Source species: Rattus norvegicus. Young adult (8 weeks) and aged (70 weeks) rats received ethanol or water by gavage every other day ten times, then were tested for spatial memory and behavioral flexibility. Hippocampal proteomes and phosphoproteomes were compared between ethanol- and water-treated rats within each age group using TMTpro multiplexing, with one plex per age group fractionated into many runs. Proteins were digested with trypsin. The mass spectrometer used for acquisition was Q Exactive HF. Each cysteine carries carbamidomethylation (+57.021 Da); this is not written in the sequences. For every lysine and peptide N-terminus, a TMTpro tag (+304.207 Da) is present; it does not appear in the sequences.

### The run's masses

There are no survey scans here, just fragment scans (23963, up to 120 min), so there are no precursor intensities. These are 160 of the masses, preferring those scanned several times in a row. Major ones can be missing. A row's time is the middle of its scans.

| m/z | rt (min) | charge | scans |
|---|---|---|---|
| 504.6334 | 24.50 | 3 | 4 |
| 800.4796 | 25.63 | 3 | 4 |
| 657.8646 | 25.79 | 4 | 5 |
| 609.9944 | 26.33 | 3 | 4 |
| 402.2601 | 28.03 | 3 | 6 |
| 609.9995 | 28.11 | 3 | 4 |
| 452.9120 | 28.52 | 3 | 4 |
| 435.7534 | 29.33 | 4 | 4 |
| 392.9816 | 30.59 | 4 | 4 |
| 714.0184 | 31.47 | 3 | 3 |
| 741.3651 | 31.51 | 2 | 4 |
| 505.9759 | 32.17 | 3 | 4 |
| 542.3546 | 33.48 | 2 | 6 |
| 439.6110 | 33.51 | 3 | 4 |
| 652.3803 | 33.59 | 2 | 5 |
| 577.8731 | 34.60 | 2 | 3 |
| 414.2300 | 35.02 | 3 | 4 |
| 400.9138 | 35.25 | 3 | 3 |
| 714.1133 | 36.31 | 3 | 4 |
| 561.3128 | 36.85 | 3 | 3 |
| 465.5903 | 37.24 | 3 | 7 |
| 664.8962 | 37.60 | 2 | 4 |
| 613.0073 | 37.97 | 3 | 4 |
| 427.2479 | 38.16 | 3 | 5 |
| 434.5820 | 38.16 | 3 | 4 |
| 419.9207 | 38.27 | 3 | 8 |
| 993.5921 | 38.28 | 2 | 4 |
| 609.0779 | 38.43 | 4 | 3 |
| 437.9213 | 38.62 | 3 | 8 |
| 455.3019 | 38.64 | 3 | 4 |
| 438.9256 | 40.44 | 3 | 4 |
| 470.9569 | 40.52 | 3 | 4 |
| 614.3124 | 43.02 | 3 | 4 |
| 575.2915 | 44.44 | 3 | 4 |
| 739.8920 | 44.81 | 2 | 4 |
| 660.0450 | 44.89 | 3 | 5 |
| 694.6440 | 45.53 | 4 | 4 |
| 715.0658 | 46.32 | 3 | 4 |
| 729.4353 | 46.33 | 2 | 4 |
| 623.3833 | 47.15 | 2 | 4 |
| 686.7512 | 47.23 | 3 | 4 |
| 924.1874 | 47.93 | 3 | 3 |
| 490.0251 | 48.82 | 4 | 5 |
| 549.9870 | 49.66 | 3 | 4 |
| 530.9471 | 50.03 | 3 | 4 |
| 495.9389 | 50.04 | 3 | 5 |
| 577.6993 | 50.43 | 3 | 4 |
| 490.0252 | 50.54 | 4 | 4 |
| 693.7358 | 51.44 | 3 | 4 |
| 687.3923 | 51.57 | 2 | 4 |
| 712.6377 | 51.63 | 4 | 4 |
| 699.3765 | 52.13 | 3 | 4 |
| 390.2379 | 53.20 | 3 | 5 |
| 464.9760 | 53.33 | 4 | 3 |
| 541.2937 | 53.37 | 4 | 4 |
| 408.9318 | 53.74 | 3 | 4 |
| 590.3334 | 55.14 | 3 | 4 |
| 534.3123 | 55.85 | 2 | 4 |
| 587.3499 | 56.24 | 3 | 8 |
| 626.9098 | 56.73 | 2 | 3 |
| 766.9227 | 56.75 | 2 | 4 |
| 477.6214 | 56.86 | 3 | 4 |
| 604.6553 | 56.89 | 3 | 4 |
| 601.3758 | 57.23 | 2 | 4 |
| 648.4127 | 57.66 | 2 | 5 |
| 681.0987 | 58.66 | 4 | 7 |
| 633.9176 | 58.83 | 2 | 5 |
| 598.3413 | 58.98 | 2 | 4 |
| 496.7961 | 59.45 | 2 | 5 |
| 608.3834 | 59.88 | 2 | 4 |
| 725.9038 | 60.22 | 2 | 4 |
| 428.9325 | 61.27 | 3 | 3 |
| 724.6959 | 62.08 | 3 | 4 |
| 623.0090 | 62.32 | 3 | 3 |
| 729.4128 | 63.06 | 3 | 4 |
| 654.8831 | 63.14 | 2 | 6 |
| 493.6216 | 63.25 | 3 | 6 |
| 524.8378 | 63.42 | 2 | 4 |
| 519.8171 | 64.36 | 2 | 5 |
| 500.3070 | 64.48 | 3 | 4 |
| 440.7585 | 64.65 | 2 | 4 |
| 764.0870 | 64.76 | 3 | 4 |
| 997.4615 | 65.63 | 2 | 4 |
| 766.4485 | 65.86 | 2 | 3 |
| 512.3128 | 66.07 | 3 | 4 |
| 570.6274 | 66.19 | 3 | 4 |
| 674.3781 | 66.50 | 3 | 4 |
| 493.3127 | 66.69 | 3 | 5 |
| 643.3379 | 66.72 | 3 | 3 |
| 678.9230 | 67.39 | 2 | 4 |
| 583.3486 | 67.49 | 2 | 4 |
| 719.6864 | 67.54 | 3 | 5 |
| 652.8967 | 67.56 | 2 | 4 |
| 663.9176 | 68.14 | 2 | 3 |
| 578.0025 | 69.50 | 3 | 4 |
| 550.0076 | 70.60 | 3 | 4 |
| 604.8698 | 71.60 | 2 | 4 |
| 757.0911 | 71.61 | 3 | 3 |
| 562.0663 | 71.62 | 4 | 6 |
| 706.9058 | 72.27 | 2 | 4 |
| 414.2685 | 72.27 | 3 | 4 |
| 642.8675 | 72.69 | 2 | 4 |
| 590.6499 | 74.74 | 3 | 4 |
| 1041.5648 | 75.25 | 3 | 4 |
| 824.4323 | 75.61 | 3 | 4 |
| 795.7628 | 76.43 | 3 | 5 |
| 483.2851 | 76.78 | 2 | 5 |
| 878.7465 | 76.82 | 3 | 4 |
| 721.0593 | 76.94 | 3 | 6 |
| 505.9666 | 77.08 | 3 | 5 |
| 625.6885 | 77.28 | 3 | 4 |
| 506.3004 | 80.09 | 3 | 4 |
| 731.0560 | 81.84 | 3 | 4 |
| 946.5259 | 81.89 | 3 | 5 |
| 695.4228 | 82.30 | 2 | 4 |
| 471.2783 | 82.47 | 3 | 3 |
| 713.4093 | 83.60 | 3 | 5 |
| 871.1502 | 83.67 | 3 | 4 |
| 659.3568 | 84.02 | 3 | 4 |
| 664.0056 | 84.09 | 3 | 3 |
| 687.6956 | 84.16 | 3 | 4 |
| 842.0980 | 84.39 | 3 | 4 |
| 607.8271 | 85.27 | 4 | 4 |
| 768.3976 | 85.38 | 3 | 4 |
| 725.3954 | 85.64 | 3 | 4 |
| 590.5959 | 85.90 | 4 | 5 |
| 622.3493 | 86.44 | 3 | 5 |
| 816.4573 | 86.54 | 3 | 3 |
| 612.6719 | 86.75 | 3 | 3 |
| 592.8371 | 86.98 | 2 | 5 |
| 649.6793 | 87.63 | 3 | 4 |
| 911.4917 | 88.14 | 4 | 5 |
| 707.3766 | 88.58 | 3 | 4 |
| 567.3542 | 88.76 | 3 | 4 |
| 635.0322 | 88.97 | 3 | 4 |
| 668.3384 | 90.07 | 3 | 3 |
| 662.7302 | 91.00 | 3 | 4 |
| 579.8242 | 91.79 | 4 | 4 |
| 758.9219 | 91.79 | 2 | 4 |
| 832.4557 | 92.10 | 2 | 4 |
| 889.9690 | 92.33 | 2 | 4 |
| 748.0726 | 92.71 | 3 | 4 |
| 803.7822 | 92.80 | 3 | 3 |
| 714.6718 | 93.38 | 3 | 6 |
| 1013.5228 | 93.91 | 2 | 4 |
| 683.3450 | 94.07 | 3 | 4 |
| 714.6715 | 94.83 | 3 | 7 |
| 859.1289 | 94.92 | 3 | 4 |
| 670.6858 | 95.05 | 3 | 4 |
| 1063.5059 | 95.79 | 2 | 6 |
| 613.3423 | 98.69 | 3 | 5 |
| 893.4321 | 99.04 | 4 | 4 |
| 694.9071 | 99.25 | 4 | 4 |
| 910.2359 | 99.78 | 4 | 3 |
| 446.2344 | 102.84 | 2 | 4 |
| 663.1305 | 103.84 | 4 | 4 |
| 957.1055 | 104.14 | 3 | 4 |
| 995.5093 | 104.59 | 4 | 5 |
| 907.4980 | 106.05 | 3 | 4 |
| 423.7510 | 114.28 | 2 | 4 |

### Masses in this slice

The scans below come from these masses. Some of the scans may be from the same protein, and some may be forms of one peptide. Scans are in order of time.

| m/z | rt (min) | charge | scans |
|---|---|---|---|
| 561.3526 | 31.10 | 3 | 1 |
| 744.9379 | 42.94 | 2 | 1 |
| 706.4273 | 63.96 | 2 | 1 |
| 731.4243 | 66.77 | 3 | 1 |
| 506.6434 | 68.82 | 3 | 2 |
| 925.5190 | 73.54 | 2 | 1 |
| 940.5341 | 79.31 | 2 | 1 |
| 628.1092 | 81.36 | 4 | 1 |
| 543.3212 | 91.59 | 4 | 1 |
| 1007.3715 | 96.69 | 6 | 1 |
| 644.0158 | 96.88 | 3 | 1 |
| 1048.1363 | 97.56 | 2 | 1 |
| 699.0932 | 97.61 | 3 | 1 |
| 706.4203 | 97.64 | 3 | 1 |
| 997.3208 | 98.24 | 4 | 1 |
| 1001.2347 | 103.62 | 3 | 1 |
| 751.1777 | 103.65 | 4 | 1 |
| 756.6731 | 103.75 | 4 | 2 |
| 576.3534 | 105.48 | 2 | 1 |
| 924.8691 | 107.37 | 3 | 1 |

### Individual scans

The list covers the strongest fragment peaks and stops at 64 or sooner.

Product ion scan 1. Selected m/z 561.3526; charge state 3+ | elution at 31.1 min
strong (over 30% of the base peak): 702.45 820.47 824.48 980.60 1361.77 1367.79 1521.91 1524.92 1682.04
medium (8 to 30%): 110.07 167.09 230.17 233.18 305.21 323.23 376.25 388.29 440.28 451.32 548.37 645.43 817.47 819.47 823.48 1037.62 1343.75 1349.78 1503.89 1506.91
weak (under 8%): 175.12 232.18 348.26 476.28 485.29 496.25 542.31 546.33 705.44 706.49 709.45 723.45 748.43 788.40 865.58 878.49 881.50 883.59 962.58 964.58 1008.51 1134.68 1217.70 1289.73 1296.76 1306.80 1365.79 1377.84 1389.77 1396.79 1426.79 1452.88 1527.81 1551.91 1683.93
Marked peaks:
m/z 451.32: y1 +K
m/z 548.37: y2 +P
m/z 645.43: y3 +P
m/z 702.45: y4 +G
m/z 817.47: y5 +D
m/z 1306.80: y7 +GK
m/z 376.25: b1 +A
m/z 865.58: b3 +GK
m/z 980.60: b4 +D
m/z 1037.62: b5 +G
m/z 1134.68: b6 +P
m/z 348.26: a1
m/z 1682.04: prec
m/z 305.21: cleaved tag
Assignment: AGKDGPPK
Chance of being right: 99%
From: (E3-independent) E2 ubiquitin-conjugating enzyme (Ube2o, A0A8I6A0W6)

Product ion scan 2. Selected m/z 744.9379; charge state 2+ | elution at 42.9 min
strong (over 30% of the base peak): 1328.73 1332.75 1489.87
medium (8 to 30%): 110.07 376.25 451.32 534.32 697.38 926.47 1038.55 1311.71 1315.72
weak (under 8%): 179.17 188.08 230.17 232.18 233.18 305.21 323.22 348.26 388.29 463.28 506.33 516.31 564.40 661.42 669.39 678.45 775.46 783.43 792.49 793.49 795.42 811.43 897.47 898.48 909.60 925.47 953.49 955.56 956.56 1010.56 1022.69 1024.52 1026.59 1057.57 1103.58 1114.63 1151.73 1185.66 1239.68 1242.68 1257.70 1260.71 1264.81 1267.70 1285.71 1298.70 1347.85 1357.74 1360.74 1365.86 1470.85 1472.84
Marked peaks:
m/z 451.32: y1 +K
m/z 564.40: y2 +L
m/z 678.45: y3 +N
m/z 792.49: y4 +N
m/z 955.56: y5 +Y
m/z 1026.59: y6 +A
m/z 376.25: b1 +A
m/z 463.28: b2 +S
m/z 534.32: b3 +A
m/z 697.38: b4 +Y
m/z 811.43: b5 +N
m/z 925.47: b6 +N
m/z 1038.55: b7 +L
m/z 661.42: y3-NH3
m/z 775.46: y4-NH3
m/z 516.31: b3-H2O
m/z 348.26: a1
m/z 506.33: a3
m/z 669.39: a4
m/z 783.43: a5
m/z 897.47: a6
m/z 1010.56: a7
m/z 305.21: cleaved tag
m/z 898.48: a6+i
Assignment: ASAYNNLK
Chance of being right: 99%
From: V-type proton ATPase subunit C 1 (Atp6v1c1, Q5FVI6)

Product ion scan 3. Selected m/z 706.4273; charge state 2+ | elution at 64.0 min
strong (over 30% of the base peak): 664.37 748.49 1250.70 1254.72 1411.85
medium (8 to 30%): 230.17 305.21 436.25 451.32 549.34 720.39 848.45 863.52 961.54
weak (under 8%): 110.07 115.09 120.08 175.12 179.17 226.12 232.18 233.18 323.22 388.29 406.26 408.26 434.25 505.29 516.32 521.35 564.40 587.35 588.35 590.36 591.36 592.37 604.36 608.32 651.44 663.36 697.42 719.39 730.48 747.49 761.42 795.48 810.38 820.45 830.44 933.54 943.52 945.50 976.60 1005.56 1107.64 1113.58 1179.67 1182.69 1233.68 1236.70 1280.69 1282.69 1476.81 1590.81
Marked peaks:
m/z 451.32: y1 +K
m/z 564.40: y2 +I
m/z 651.44: y3 +S
m/z 748.49: y4 +P
m/z 863.52: y5 +D
m/z 976.60: y6 +L
m/z 436.25: b1 +M
m/z 549.34: b2 +L
m/z 664.37: b3 +D
m/z 761.42: b4 +P
m/z 848.45: b5 +S
m/z 961.54: b6 +I
m/z 730.48: y4-H2O
m/z 830.44: b5-H2O
m/z 943.52: b6-H2O
m/z 408.26: a1
m/z 521.35: a2
m/z 820.45: a5
m/z 933.54: a6
m/z 697.42: prec-H2O^2
m/z 1411.85: prec
m/z 305.21: cleaved tag
Assignment: MLDPSIK
Chance of being right: 99%
From: Methionine adenosyltransferase 2 subunit beta (Mat2b, Q5U2R0)

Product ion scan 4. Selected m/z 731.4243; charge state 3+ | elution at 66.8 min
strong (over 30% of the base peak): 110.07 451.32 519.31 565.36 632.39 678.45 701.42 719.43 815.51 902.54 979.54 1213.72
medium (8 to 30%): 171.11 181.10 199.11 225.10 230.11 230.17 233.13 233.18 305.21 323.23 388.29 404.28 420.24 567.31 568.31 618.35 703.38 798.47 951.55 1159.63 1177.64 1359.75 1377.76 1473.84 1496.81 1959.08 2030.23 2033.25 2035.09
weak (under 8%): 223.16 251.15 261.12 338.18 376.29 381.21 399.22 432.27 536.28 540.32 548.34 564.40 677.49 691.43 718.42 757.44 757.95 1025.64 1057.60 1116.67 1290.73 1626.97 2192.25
Marked peaks:
m/z 451.32: y1 +K
m/z 565.36: y2 +N
m/z 678.45: y3 +I
m/z 815.51: y4 +H
m/z 902.54: y5 +S
m/z 1116.67: y7 +TI
m/z 1213.72: y8 +P
m/z 1473.84: y10 +PY
m/z 404.28: b1 +V
m/z 519.31: b2 +D
m/z 632.39: b3 +L
m/z 719.43: b4 +S
m/z 979.54: b6 +PY
m/z 1177.64: b8 +PT
m/z 1290.73: b9 +I
m/z 1377.76: b10 +S
m/z 548.34: y2-NH3
m/z 701.42: b4-H2O
m/z 798.47: b5-H2O
m/z 1159.63: b8-H2O
m/z 1359.75: b10-H2O
m/z 1496.81: b11-H2O
m/z 376.29: a1
m/z 691.43: a4
m/z 951.55: a6
m/z 2192.25: prec
m/z 171.11: PT-CO internal
m/z 181.10: PT-H2O internal
m/z 199.11: PT internal
m/z 223.16: HI-CO internal
m/z 225.10: SH internal
m/z 233.13: PY-CO internal
m/z 251.15: HI internal
m/z 261.12: PY internal
m/z 338.18: ISH internal
m/z 399.22: PTIS internal
m/z 536.28: PTISH internal
m/z 110.07: imm(H)
m/z 305.21: cleaved tag
Assignment: VDLSPYPTISHINK
Chance of being right: 99%
From: Maleylacetoacetate isomerase (Gstz1, P57113)

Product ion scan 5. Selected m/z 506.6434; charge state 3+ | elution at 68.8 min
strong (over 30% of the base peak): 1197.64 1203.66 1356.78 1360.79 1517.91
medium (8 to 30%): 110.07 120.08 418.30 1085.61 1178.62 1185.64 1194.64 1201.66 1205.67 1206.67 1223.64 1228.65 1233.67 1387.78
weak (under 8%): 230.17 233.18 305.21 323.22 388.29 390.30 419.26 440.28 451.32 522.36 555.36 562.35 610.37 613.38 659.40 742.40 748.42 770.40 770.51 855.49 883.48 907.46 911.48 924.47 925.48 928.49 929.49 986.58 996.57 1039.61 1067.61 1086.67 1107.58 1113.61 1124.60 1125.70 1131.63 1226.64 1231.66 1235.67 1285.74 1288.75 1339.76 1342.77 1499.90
Marked peaks:
m/z 451.32: y1 +K
m/z 522.36: y2 +A
m/z 986.58: y6
m/z 419.26: b1 +N
m/z 770.40: b4 +ISE[Cation:Na]
m/z 883.48: b5 +I
m/z 996.57: b6 +I
m/z 1067.61: b7 +A
m/z 742.40: a4
m/z 855.49: a5
m/z 1039.61: a7
m/z 1517.91: prec
m/z 305.21: cleaved tag
Assignment: NISEIIAK with a sodium ion in place of a proton (+21.982 Da); the site is not settled
Chance of being right: 40%
Runners-up: other (60%)
From: V-type proton ATPase subunit C 1 (Atp6v1c1, Q5FVI6), if the peptide is right

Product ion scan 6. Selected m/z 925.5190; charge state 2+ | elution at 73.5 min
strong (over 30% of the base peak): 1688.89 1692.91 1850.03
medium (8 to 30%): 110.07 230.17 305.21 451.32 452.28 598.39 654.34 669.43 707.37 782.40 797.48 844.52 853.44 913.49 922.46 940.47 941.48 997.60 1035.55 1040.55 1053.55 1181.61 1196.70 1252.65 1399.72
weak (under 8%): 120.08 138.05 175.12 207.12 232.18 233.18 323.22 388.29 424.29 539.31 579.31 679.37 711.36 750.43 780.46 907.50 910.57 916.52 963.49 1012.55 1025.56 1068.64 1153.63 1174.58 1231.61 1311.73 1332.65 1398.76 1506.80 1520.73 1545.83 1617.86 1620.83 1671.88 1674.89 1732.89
Marked peaks:
m/z 451.32: y1 +K
m/z 598.39: y2 +F
m/z 669.43: y3 +A
m/z 797.48: y4 +Q
m/z 910.57: y5 +I
m/z 997.60: y6 +S
m/z 1068.64: y7 +A
m/z 1196.70: y9 +GA
m/z 1311.73: y10 +D
m/z 1398.76: y11 +S
m/z 452.28: b1 +F
m/z 539.31: b2 +S
m/z 654.34: b3 +D
m/z 711.36: b4 +G
m/z 782.40: b5 +A
m/z 853.44: b6 +A
m/z 940.47: b7 +S
m/z 1053.55: b8 +I
m/z 1181.61: b9 +Q
m/z 1252.65: b10 +A
m/z 1399.72: b11 +F
m/z 780.46: y4-NH3
m/z 922.46: b7-H2O
m/z 1035.55: b8-H2O
m/z 424.29: a1
m/z 1025.56: a8
m/z 916.52: prec-H2O^2
m/z 1850.03: prec
m/z 120.08: imm(F)
m/z 305.21: cleaved tag
m/z 941.48: b7+i
Assignment: FSDGAASIQAFK
Chance of being right: 99%
From: Serine/threonine-protein kinase SIK3 (Sik3, M0RD40)

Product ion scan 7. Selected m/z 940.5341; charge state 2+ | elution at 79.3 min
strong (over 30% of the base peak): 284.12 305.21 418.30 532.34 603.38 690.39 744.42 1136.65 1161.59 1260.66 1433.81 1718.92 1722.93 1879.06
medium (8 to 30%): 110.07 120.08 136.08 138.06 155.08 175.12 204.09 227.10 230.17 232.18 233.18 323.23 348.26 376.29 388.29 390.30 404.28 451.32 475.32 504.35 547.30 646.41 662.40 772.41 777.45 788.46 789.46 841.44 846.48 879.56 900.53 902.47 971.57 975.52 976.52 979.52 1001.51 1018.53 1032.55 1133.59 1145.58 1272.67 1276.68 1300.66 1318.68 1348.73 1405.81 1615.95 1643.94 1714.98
Marked peaks:
m/z 879.56: y5
m/z 1136.65: y7 +PC
m/z 1348.73: y9 +PD
m/z 418.30: b1 +L
m/z 532.34: b2 +N
m/z 744.42: b4 +PD
m/z 1001.51: b6 +PC
m/z 1433.81: b7 +K
m/z 1643.94: b9 +PL
m/z 1714.98: b10 +A
m/z 390.30: a1
m/z 504.35: a2
m/z 1405.81: a7
m/z 1615.95: a9
m/z 690.39: PCK internal
m/z 900.53: PCKPL internal
m/z 902.47: PDPCK internal
m/z 971.57: PCKPLA internal
m/z 120.08: imm(F)
m/z 305.21: cleaved tag
Assignment: LNPDPCKPLAF
Chance of being right: 99%
From: GPI inositol-deacylase (Pgap1, Q765A7)

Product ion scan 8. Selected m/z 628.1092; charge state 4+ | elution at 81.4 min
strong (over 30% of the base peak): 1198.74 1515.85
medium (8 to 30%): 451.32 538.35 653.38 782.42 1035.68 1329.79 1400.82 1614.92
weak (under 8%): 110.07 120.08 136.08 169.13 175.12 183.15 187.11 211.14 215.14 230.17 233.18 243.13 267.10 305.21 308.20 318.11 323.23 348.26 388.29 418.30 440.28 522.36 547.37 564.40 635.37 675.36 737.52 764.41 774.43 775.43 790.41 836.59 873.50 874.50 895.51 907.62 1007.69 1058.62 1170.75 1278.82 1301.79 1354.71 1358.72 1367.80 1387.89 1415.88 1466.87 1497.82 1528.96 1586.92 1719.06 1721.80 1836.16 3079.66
Marked peaks:
m/z 451.32: y1 +K
m/z 538.35: y2 +S
m/z 653.38: y3 +D
m/z 782.42: y4 +E
m/z 895.51: y5 +L
m/z 737.52: b1 +K
m/z 836.59: b2 +V
m/z 907.62: b3 +A
m/z 1035.68: b4 +Q
m/z 1198.74: b5 +Y
m/z 1329.79: b6 +M
m/z 1400.82: b7 +A
m/z 1515.85: b8 +D
m/z 1614.92: b9 +V
m/z 635.37: y3-H2O
m/z 764.41: y4-H2O
m/z 1007.69: a4
m/z 1170.75: a5
m/z 1301.79: a6
m/z 1586.92: a9
m/z 215.14: LE-CO internal
m/z 243.13: LE internal
m/z 318.11: MAD internal
m/z 136.08: imm(Y)
m/z 305.21: cleaved tag
Assignment: KVAQYMADVLEDSK
Chance of being right: 99%
From: V-type proton ATPase subunit C 1 (Atp6v1c1, Q5FVI6)

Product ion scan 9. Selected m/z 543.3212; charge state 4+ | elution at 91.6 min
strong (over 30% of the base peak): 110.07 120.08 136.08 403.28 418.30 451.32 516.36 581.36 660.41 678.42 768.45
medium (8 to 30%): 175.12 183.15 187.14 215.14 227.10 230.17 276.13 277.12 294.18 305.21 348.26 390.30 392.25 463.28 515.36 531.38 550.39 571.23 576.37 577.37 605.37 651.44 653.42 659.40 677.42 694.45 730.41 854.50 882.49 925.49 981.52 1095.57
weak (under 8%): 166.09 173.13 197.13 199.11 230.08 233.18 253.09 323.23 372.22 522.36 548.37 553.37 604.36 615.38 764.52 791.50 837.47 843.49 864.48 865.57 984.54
Marked peaks:
m/z 451.32: y1 +K
m/z 550.39: y2 +V
m/z 651.44: y3 +T
m/z 764.52: y4 +L
m/z 865.57: y5 +T
m/z 418.30: b1 +I
m/z 581.36: b2 +Y
m/z 694.45: b3 +I
m/z 981.52: b6 +GDD
m/z 1095.57: b7 +N
m/z 390.30: a1
m/z 553.37: a2
m/z 136.08: imm(Y)
m/z 305.21: cleaved tag
Assignment: IYIGDDNPLTLTVK
Chance of being right: 99%
From: Integrin subunit alpha V (Itgav, F1LZX9)

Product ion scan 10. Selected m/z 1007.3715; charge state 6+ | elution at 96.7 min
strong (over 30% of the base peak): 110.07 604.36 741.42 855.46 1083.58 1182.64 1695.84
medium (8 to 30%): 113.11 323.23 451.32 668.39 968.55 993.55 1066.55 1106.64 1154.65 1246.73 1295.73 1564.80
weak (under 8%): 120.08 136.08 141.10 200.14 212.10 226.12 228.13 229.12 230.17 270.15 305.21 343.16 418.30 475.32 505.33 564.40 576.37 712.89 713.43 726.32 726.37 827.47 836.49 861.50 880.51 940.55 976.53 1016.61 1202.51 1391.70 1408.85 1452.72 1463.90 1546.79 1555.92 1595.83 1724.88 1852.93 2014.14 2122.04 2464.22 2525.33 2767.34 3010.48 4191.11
Marked peaks: no ion series assigned
Assignment: unassigned

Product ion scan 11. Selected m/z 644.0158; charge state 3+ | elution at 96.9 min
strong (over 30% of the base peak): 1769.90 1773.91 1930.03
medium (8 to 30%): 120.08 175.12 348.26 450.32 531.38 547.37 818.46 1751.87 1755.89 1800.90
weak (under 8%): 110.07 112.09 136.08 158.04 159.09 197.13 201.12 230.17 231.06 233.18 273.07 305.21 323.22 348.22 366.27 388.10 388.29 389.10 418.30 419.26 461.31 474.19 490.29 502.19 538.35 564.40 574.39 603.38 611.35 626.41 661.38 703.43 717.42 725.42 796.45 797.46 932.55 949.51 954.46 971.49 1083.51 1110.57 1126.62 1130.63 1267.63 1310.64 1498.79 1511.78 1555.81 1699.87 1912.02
Marked peaks:
m/z 175.12: y1 +R
m/z 949.51: y8
m/z 1511.78: y13
m/z 419.26: b1 +N
m/z 490.29: b2 +A
m/z 603.38: b3 +I
m/z 717.42: b4 +N
m/z 1110.57: b7 +IE[Cation:Na]E
m/z 1498.79: b10 +LFQ
m/z 1555.81: b11 +G
m/z 1083.51: y9-NH3
m/z 1310.64: y11-NH3
m/z 1930.03: prec
m/z 112.09: imm(R-NH3)
m/z 120.08: imm(F)
m/z 305.21: cleaved tag
Assignment: NAINIEELFQGISR plus a sodium ion in place of a proton (+21.982 Da), site not determined
Chance of being right: 40%
Runners-up: other (60%)
From: Ras-related protein Rab-31 (Rab31, Q6GQP4), if the peptide is right

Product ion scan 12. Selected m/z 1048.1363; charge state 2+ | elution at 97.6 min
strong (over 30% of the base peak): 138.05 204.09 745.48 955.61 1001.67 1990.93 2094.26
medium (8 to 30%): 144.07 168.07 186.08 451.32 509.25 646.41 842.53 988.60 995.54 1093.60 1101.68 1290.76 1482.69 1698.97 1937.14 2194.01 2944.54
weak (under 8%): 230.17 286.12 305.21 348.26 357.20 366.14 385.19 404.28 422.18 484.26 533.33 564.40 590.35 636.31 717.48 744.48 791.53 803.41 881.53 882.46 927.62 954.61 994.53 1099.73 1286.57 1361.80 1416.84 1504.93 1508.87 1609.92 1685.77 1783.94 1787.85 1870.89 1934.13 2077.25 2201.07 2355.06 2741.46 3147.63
Marked peaks:
m/z 451.32: y1 +K
m/z 564.40: y2 +I
m/z 791.53: y4 +NL
m/z 1001.67: y6 +PI
m/z 590.35: b3 +GID
m/z 882.46: b5 +YE
m/z 995.54: b6 +I
m/z 305.21: cleaved tag
Assignment: GIDYEIVPINLIK
Chance of being right: 90%
From: Maleylacetoacetate isomerase (Gstz1, P57113)

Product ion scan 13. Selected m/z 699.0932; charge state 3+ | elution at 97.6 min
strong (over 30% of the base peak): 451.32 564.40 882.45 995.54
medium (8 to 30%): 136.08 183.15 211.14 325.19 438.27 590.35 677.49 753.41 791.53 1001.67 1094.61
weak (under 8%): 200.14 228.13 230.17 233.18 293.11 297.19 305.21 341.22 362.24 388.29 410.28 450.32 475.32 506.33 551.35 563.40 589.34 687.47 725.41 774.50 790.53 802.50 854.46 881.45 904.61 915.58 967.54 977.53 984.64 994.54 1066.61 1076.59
The same neutral mass as scan 12, at another charge and at about the same time. The peaks in common include that scan's b3, b5, b6, y1, y2, y4 and y6.
Marked peaks:
m/z 451.32: y1 +K
m/z 564.40: y2 +I
m/z 677.49: y3 +L
m/z 791.53: y4 +N
m/z 904.61: y5 +I
m/z 1001.67: y6 +P
m/z 362.24: b1 +G
m/z 475.32: b2 +I
m/z 590.35: b3 +D
m/z 753.41: b4 +Y
m/z 882.45: b5 +E
m/z 995.54: b6 +I
m/z 1094.61: b7 +V
m/z 774.50: y4-NH3
m/z 984.64: y6-NH3
m/z 977.53: b6-H2O
m/z 1076.59: b7-H2O
m/z 725.41: a4
m/z 854.46: a5
m/z 967.54: a6
m/z 1066.61: a7
m/z 183.15: PI-CO internal
m/z 200.14: IN-CO internal
m/z 211.14: PI internal
m/z 228.13: IN internal
m/z 293.11: YE internal
m/z 325.19: PIN internal
m/z 341.22: INL internal
m/z 438.27: PINL internal
m/z 551.35: PINLI internal
m/z 136.08: imm(Y)
m/z 305.21: cleaved tag
Assignment: GIDYEIVPINLIK
Chance of being right: 99%
From: Maleylacetoacetate isomerase (Gstz1, P57113)

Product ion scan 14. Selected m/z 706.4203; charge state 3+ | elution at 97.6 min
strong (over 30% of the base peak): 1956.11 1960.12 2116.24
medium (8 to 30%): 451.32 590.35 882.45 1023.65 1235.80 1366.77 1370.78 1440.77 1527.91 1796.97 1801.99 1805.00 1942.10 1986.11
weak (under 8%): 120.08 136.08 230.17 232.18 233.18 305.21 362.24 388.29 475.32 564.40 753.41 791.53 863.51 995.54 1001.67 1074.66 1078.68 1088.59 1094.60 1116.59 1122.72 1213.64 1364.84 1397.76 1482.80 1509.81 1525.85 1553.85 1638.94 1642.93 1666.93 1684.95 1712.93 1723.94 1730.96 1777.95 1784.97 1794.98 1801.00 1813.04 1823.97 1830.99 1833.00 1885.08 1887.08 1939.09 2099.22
Marked peaks: no ion series assigned
Assignment: none found

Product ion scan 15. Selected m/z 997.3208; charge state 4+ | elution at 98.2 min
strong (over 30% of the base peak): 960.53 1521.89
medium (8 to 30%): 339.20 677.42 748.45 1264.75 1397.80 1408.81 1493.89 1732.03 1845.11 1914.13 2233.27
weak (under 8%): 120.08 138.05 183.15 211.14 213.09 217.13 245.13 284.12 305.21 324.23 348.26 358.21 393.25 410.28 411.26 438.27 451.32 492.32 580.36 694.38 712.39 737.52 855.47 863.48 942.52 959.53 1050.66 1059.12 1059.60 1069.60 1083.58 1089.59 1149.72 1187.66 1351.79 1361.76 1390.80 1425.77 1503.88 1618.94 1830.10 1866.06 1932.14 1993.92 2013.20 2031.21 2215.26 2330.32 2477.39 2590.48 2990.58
Marked peaks: no ion series assigned
Assignment: no peptide assigned

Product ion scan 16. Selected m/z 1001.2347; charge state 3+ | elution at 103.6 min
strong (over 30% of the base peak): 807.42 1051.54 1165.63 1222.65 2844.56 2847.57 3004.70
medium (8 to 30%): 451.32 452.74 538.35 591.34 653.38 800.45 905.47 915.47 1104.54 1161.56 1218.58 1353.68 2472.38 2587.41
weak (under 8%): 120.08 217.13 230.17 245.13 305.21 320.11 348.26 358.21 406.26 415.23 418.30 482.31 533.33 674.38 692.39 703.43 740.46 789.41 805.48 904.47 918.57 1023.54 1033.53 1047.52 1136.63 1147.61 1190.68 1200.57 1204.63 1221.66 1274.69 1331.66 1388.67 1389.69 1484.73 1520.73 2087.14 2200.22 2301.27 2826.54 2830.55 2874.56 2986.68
Marked peaks:
m/z 482.31: y4
m/z 418.30: b1 +I
m/z 533.33: b2 +D
m/z 703.43: b4 +GI
m/z 305.21: cleaved tag
Assignment: IDGITIGQSLAILEYLEETRPIPR
Chance of being right: 60%
Runners-up: other (40%)
From: Maleylacetoacetate isomerase (Gstz1, P57113), if the peptide is right
Apparently also in the isolation window: TGQTDPFLGMMMGLGGGMDFDSK (3+), giving y1 451.32, y2 538.35, b3 591.34, y3 653.38, b4 692.39, y4 800.45, b5 807.42, b6 904.47, y5 915.47, b7 1051.54

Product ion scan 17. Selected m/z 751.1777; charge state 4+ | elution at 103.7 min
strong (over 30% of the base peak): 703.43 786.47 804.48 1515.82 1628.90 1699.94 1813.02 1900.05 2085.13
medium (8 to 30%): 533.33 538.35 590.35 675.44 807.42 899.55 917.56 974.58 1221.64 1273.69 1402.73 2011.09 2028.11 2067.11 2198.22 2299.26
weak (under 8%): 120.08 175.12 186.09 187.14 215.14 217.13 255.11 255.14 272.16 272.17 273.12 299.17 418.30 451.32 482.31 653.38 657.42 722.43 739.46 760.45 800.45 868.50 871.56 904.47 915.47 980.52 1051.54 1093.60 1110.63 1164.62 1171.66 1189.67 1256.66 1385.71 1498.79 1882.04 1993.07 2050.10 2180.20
Marked peaks:
m/z 175.12: y1 +R
m/z 272.17: y2 +P
m/z 482.31: y4 +PI
m/z 739.46: y6 +TR
m/z 868.50: y7 +E
m/z 1110.63: y9 +LE
m/z 1273.69: y10 +Y
m/z 1402.73: y11 +E
m/z 1515.82: y12 +L
m/z 1628.90: y13 +I
m/z 1699.94: y14 +A
m/z 1813.02: y15 +L
m/z 1900.05: y16 +S
m/z 2028.11: y17 +Q
m/z 2085.13: y18 +G
m/z 2198.22: y19 +I
m/z 2299.26: y20 +T
m/z 418.30: b1 +I
m/z 533.33: b2 +D
m/z 590.35: b3 +G
m/z 703.43: b4 +I
m/z 804.48: b5 +T
m/z 917.56: b6 +I
m/z 974.58: b7 +G
m/z 1189.67: b9 +QS
m/z 255.14: y2-NH3
m/z 722.43: y6-NH3
m/z 980.52: y8-NH3
m/z 1093.60: y9-NH3
m/z 1256.66: y10-NH3
m/z 1385.71: y11-NH3
m/z 1498.79: y12-NH3
m/z 1882.04: y16-H2O
m/z 2011.09: y17-NH3
m/z 2067.11: y18-H2O
m/z 2180.20: y19-H2O
m/z 786.47: b5-H2O
m/z 899.55: b6-H2O
m/z 1171.66: b9-H2O
m/z 675.44: a4
m/z 186.09: GQ internal
m/z 187.14: IT-CO internal
m/z 215.14: IT internal
m/z 255.11: GQS-H2O internal
m/z 272.16: GIT internal
m/z 273.12: GQS internal
m/z 299.17: IGQ internal
Assignment: IDGITIGQSLAILEYLEETRPIPR
Chance of being right: 99%
From: Maleylacetoacetate isomerase (Gstz1, P57113)

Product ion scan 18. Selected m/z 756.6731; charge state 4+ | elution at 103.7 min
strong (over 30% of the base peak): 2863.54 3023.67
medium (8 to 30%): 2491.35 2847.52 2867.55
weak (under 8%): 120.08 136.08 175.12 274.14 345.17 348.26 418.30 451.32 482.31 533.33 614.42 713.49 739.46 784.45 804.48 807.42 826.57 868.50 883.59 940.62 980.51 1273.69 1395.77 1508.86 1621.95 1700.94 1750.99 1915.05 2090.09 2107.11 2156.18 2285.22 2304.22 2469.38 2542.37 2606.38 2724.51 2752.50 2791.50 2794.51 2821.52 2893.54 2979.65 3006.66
Marked peaks: no ion series assigned
Assignment: no reliable match

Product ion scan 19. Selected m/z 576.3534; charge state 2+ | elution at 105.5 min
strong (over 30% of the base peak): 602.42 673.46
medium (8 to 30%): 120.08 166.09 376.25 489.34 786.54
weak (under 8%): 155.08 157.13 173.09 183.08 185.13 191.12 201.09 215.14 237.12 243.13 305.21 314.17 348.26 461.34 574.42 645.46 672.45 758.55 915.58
Marked peaks:
m/z 166.09: y1 +F
m/z 237.12: y2 +A
m/z 376.25: b1 +A
m/z 489.34: b2 +L
m/z 602.42: b3 +L
m/z 673.46: b4 +A
m/z 786.54: b5 +L
m/z 915.58: b6 +E
m/z 348.26: a1
m/z 461.34: a2
m/z 574.42: a3
m/z 645.46: a4
m/z 758.55: a5
m/z 157.13: LA-CO internal
m/z 173.09: EA-CO internal
m/z 183.08: EA-H2O internal
m/z 185.13: LA internal
m/z 201.09: EA internal
m/z 215.14: LE-CO internal
m/z 243.13: LE internal
m/z 314.17: ALE internal
m/z 120.08: imm(F)
m/z 305.21: cleaved tag
Assignment: ALLALEAF
Chance of being right: 99%
From: Maleylacetoacetate isomerase (Gstz1, P57113)

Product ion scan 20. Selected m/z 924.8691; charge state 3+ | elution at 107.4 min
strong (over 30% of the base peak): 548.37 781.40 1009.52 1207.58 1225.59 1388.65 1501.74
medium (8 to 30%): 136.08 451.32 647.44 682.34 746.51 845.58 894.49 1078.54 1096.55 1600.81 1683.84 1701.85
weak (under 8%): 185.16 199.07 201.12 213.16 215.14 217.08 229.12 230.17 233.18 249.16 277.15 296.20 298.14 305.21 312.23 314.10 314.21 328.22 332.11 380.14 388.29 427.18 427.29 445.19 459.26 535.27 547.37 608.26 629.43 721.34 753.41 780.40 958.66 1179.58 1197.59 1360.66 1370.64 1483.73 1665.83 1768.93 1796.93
Marked peaks:
m/z 451.32: y1 +K
m/z 548.37: y2 +P
m/z 647.44: y3 +V
m/z 746.51: y4 +V
m/z 845.58: y5 +V
m/z 958.66: y6 +L
m/z 535.27: b2 +DD
m/z 682.34: b3 +F
m/z 781.40: b4 +V
m/z 894.49: b5 +L
m/z 1009.52: b6 +D
m/z 1096.55: b7 +S
m/z 1225.59: b8 +E
m/z 1388.65: b9 +Y
m/z 1501.74: b10 +L
m/z 1600.81: b11 +V
m/z 1701.85: b12 +T
m/z 629.43: y3-H2O
m/z 1078.54: b7-H2O
m/z 1207.58: b8-H2O
m/z 1370.64: b9-H2O
m/z 1483.73: b10-H2O
m/z 1683.84: b12-H2O
m/z 1796.93: b13-H2O
m/z 753.41: a4
m/z 1197.59: a8
m/z 1360.66: a9
m/z 185.16: VL-CO internal
m/z 199.07: SE-H2O internal
m/z 201.12: VT internal
m/z 213.16: VL internal
m/z 215.14: TL internal
m/z 217.08: SE internal
m/z 229.12: LD internal
m/z 249.16: YL-CO internal
m/z 277.15: YL internal
m/z 296.20: VVP internal
m/z 312.23: LVV internal
m/z 314.10: DSE-H2O internal
m/z 314.21: LVT internal
m/z 328.22: TLL internal
m/z 332.11: DSE internal
m/z 380.14: SEY internal
m/z 427.29: LVTL internal
m/z 445.19: LDSE internal
m/z 136.08: imm(Y)
m/z 305.21: cleaved tag
Assignment: DDFVLDSEYLVTLLVVVPK
Chance of being right: 99%
From: V-type proton ATPase subunit C 1 (Atp6v1c1, Q5FVI6)

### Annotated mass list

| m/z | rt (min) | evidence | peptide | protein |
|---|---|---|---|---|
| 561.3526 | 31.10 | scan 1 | AGKDGPPK | Ube2o |
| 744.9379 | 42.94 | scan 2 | ASAYNNLK | Atp6v1c1 |
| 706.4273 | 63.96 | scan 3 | MLDPSIK | Mat2b |
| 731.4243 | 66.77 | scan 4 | VDLSPYPTISHINK | Gstz1 |
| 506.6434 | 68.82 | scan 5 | NISEIIAK with a sodium ion in place of a proton (+21.982 Da); the site is not settled (only a guess) | Atp6v1c1, if the peptide is right |
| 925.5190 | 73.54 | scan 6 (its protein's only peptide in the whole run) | FSDGAASIQAFK | Sik3 (rests on one peptide) |
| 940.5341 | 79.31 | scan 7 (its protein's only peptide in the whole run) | LNPDPCKPLAF | Pgap1 (rests on one peptide) |
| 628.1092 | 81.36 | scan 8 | KVAQYMADVLEDSK | Atp6v1c1 |
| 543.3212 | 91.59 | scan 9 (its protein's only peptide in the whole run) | IYIGDDNPLTLTVK | Itgav (rests on one peptide) |
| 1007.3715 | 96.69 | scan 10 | not assigned | - |
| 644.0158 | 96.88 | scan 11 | NAINIEELFQGISR plus a sodium ion in place of a proton (+21.982 Da), site not determined (only a guess) | Rab31, if the peptide is right |
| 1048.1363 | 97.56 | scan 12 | GIDYEIVPINLIK | Gstz1 |
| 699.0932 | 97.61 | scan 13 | GIDYEIVPINLIK | Gstz1 |
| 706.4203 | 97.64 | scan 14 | not assigned | - |
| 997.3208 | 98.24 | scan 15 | not assigned | - |
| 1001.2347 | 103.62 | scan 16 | IDGITIGQSLAILEYLEETRPIPR (uncertain) | Gstz1, if the peptide is right |
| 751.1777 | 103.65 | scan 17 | IDGITIGQSLAILEYLEETRPIPR | Gstz1 |
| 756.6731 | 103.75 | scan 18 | not assigned | - |
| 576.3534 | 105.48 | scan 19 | ALLALEAF | Gstz1 |
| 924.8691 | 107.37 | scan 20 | DDFVLDSEYLVTLLVVVPK | Atp6v1c1 |

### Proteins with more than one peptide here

- Scans 2, 8 and 20: 3 peptides of V-type proton ATPase subunit C 1 (Atp6v1c1, Q5FVI6). These scans cover residues 71-84, 140-147 and 173-191 of its 382 residues. Scan 5 may belong here too.
- Scans 4, 12, 13, 17 and 19: 4 peptides of Maleylacetoacetate isomerase (Gstz1, P57113). These scans cover residues 28-40, 64-87 and 178-199 of its 216 residues. Scan 16 may belong here too.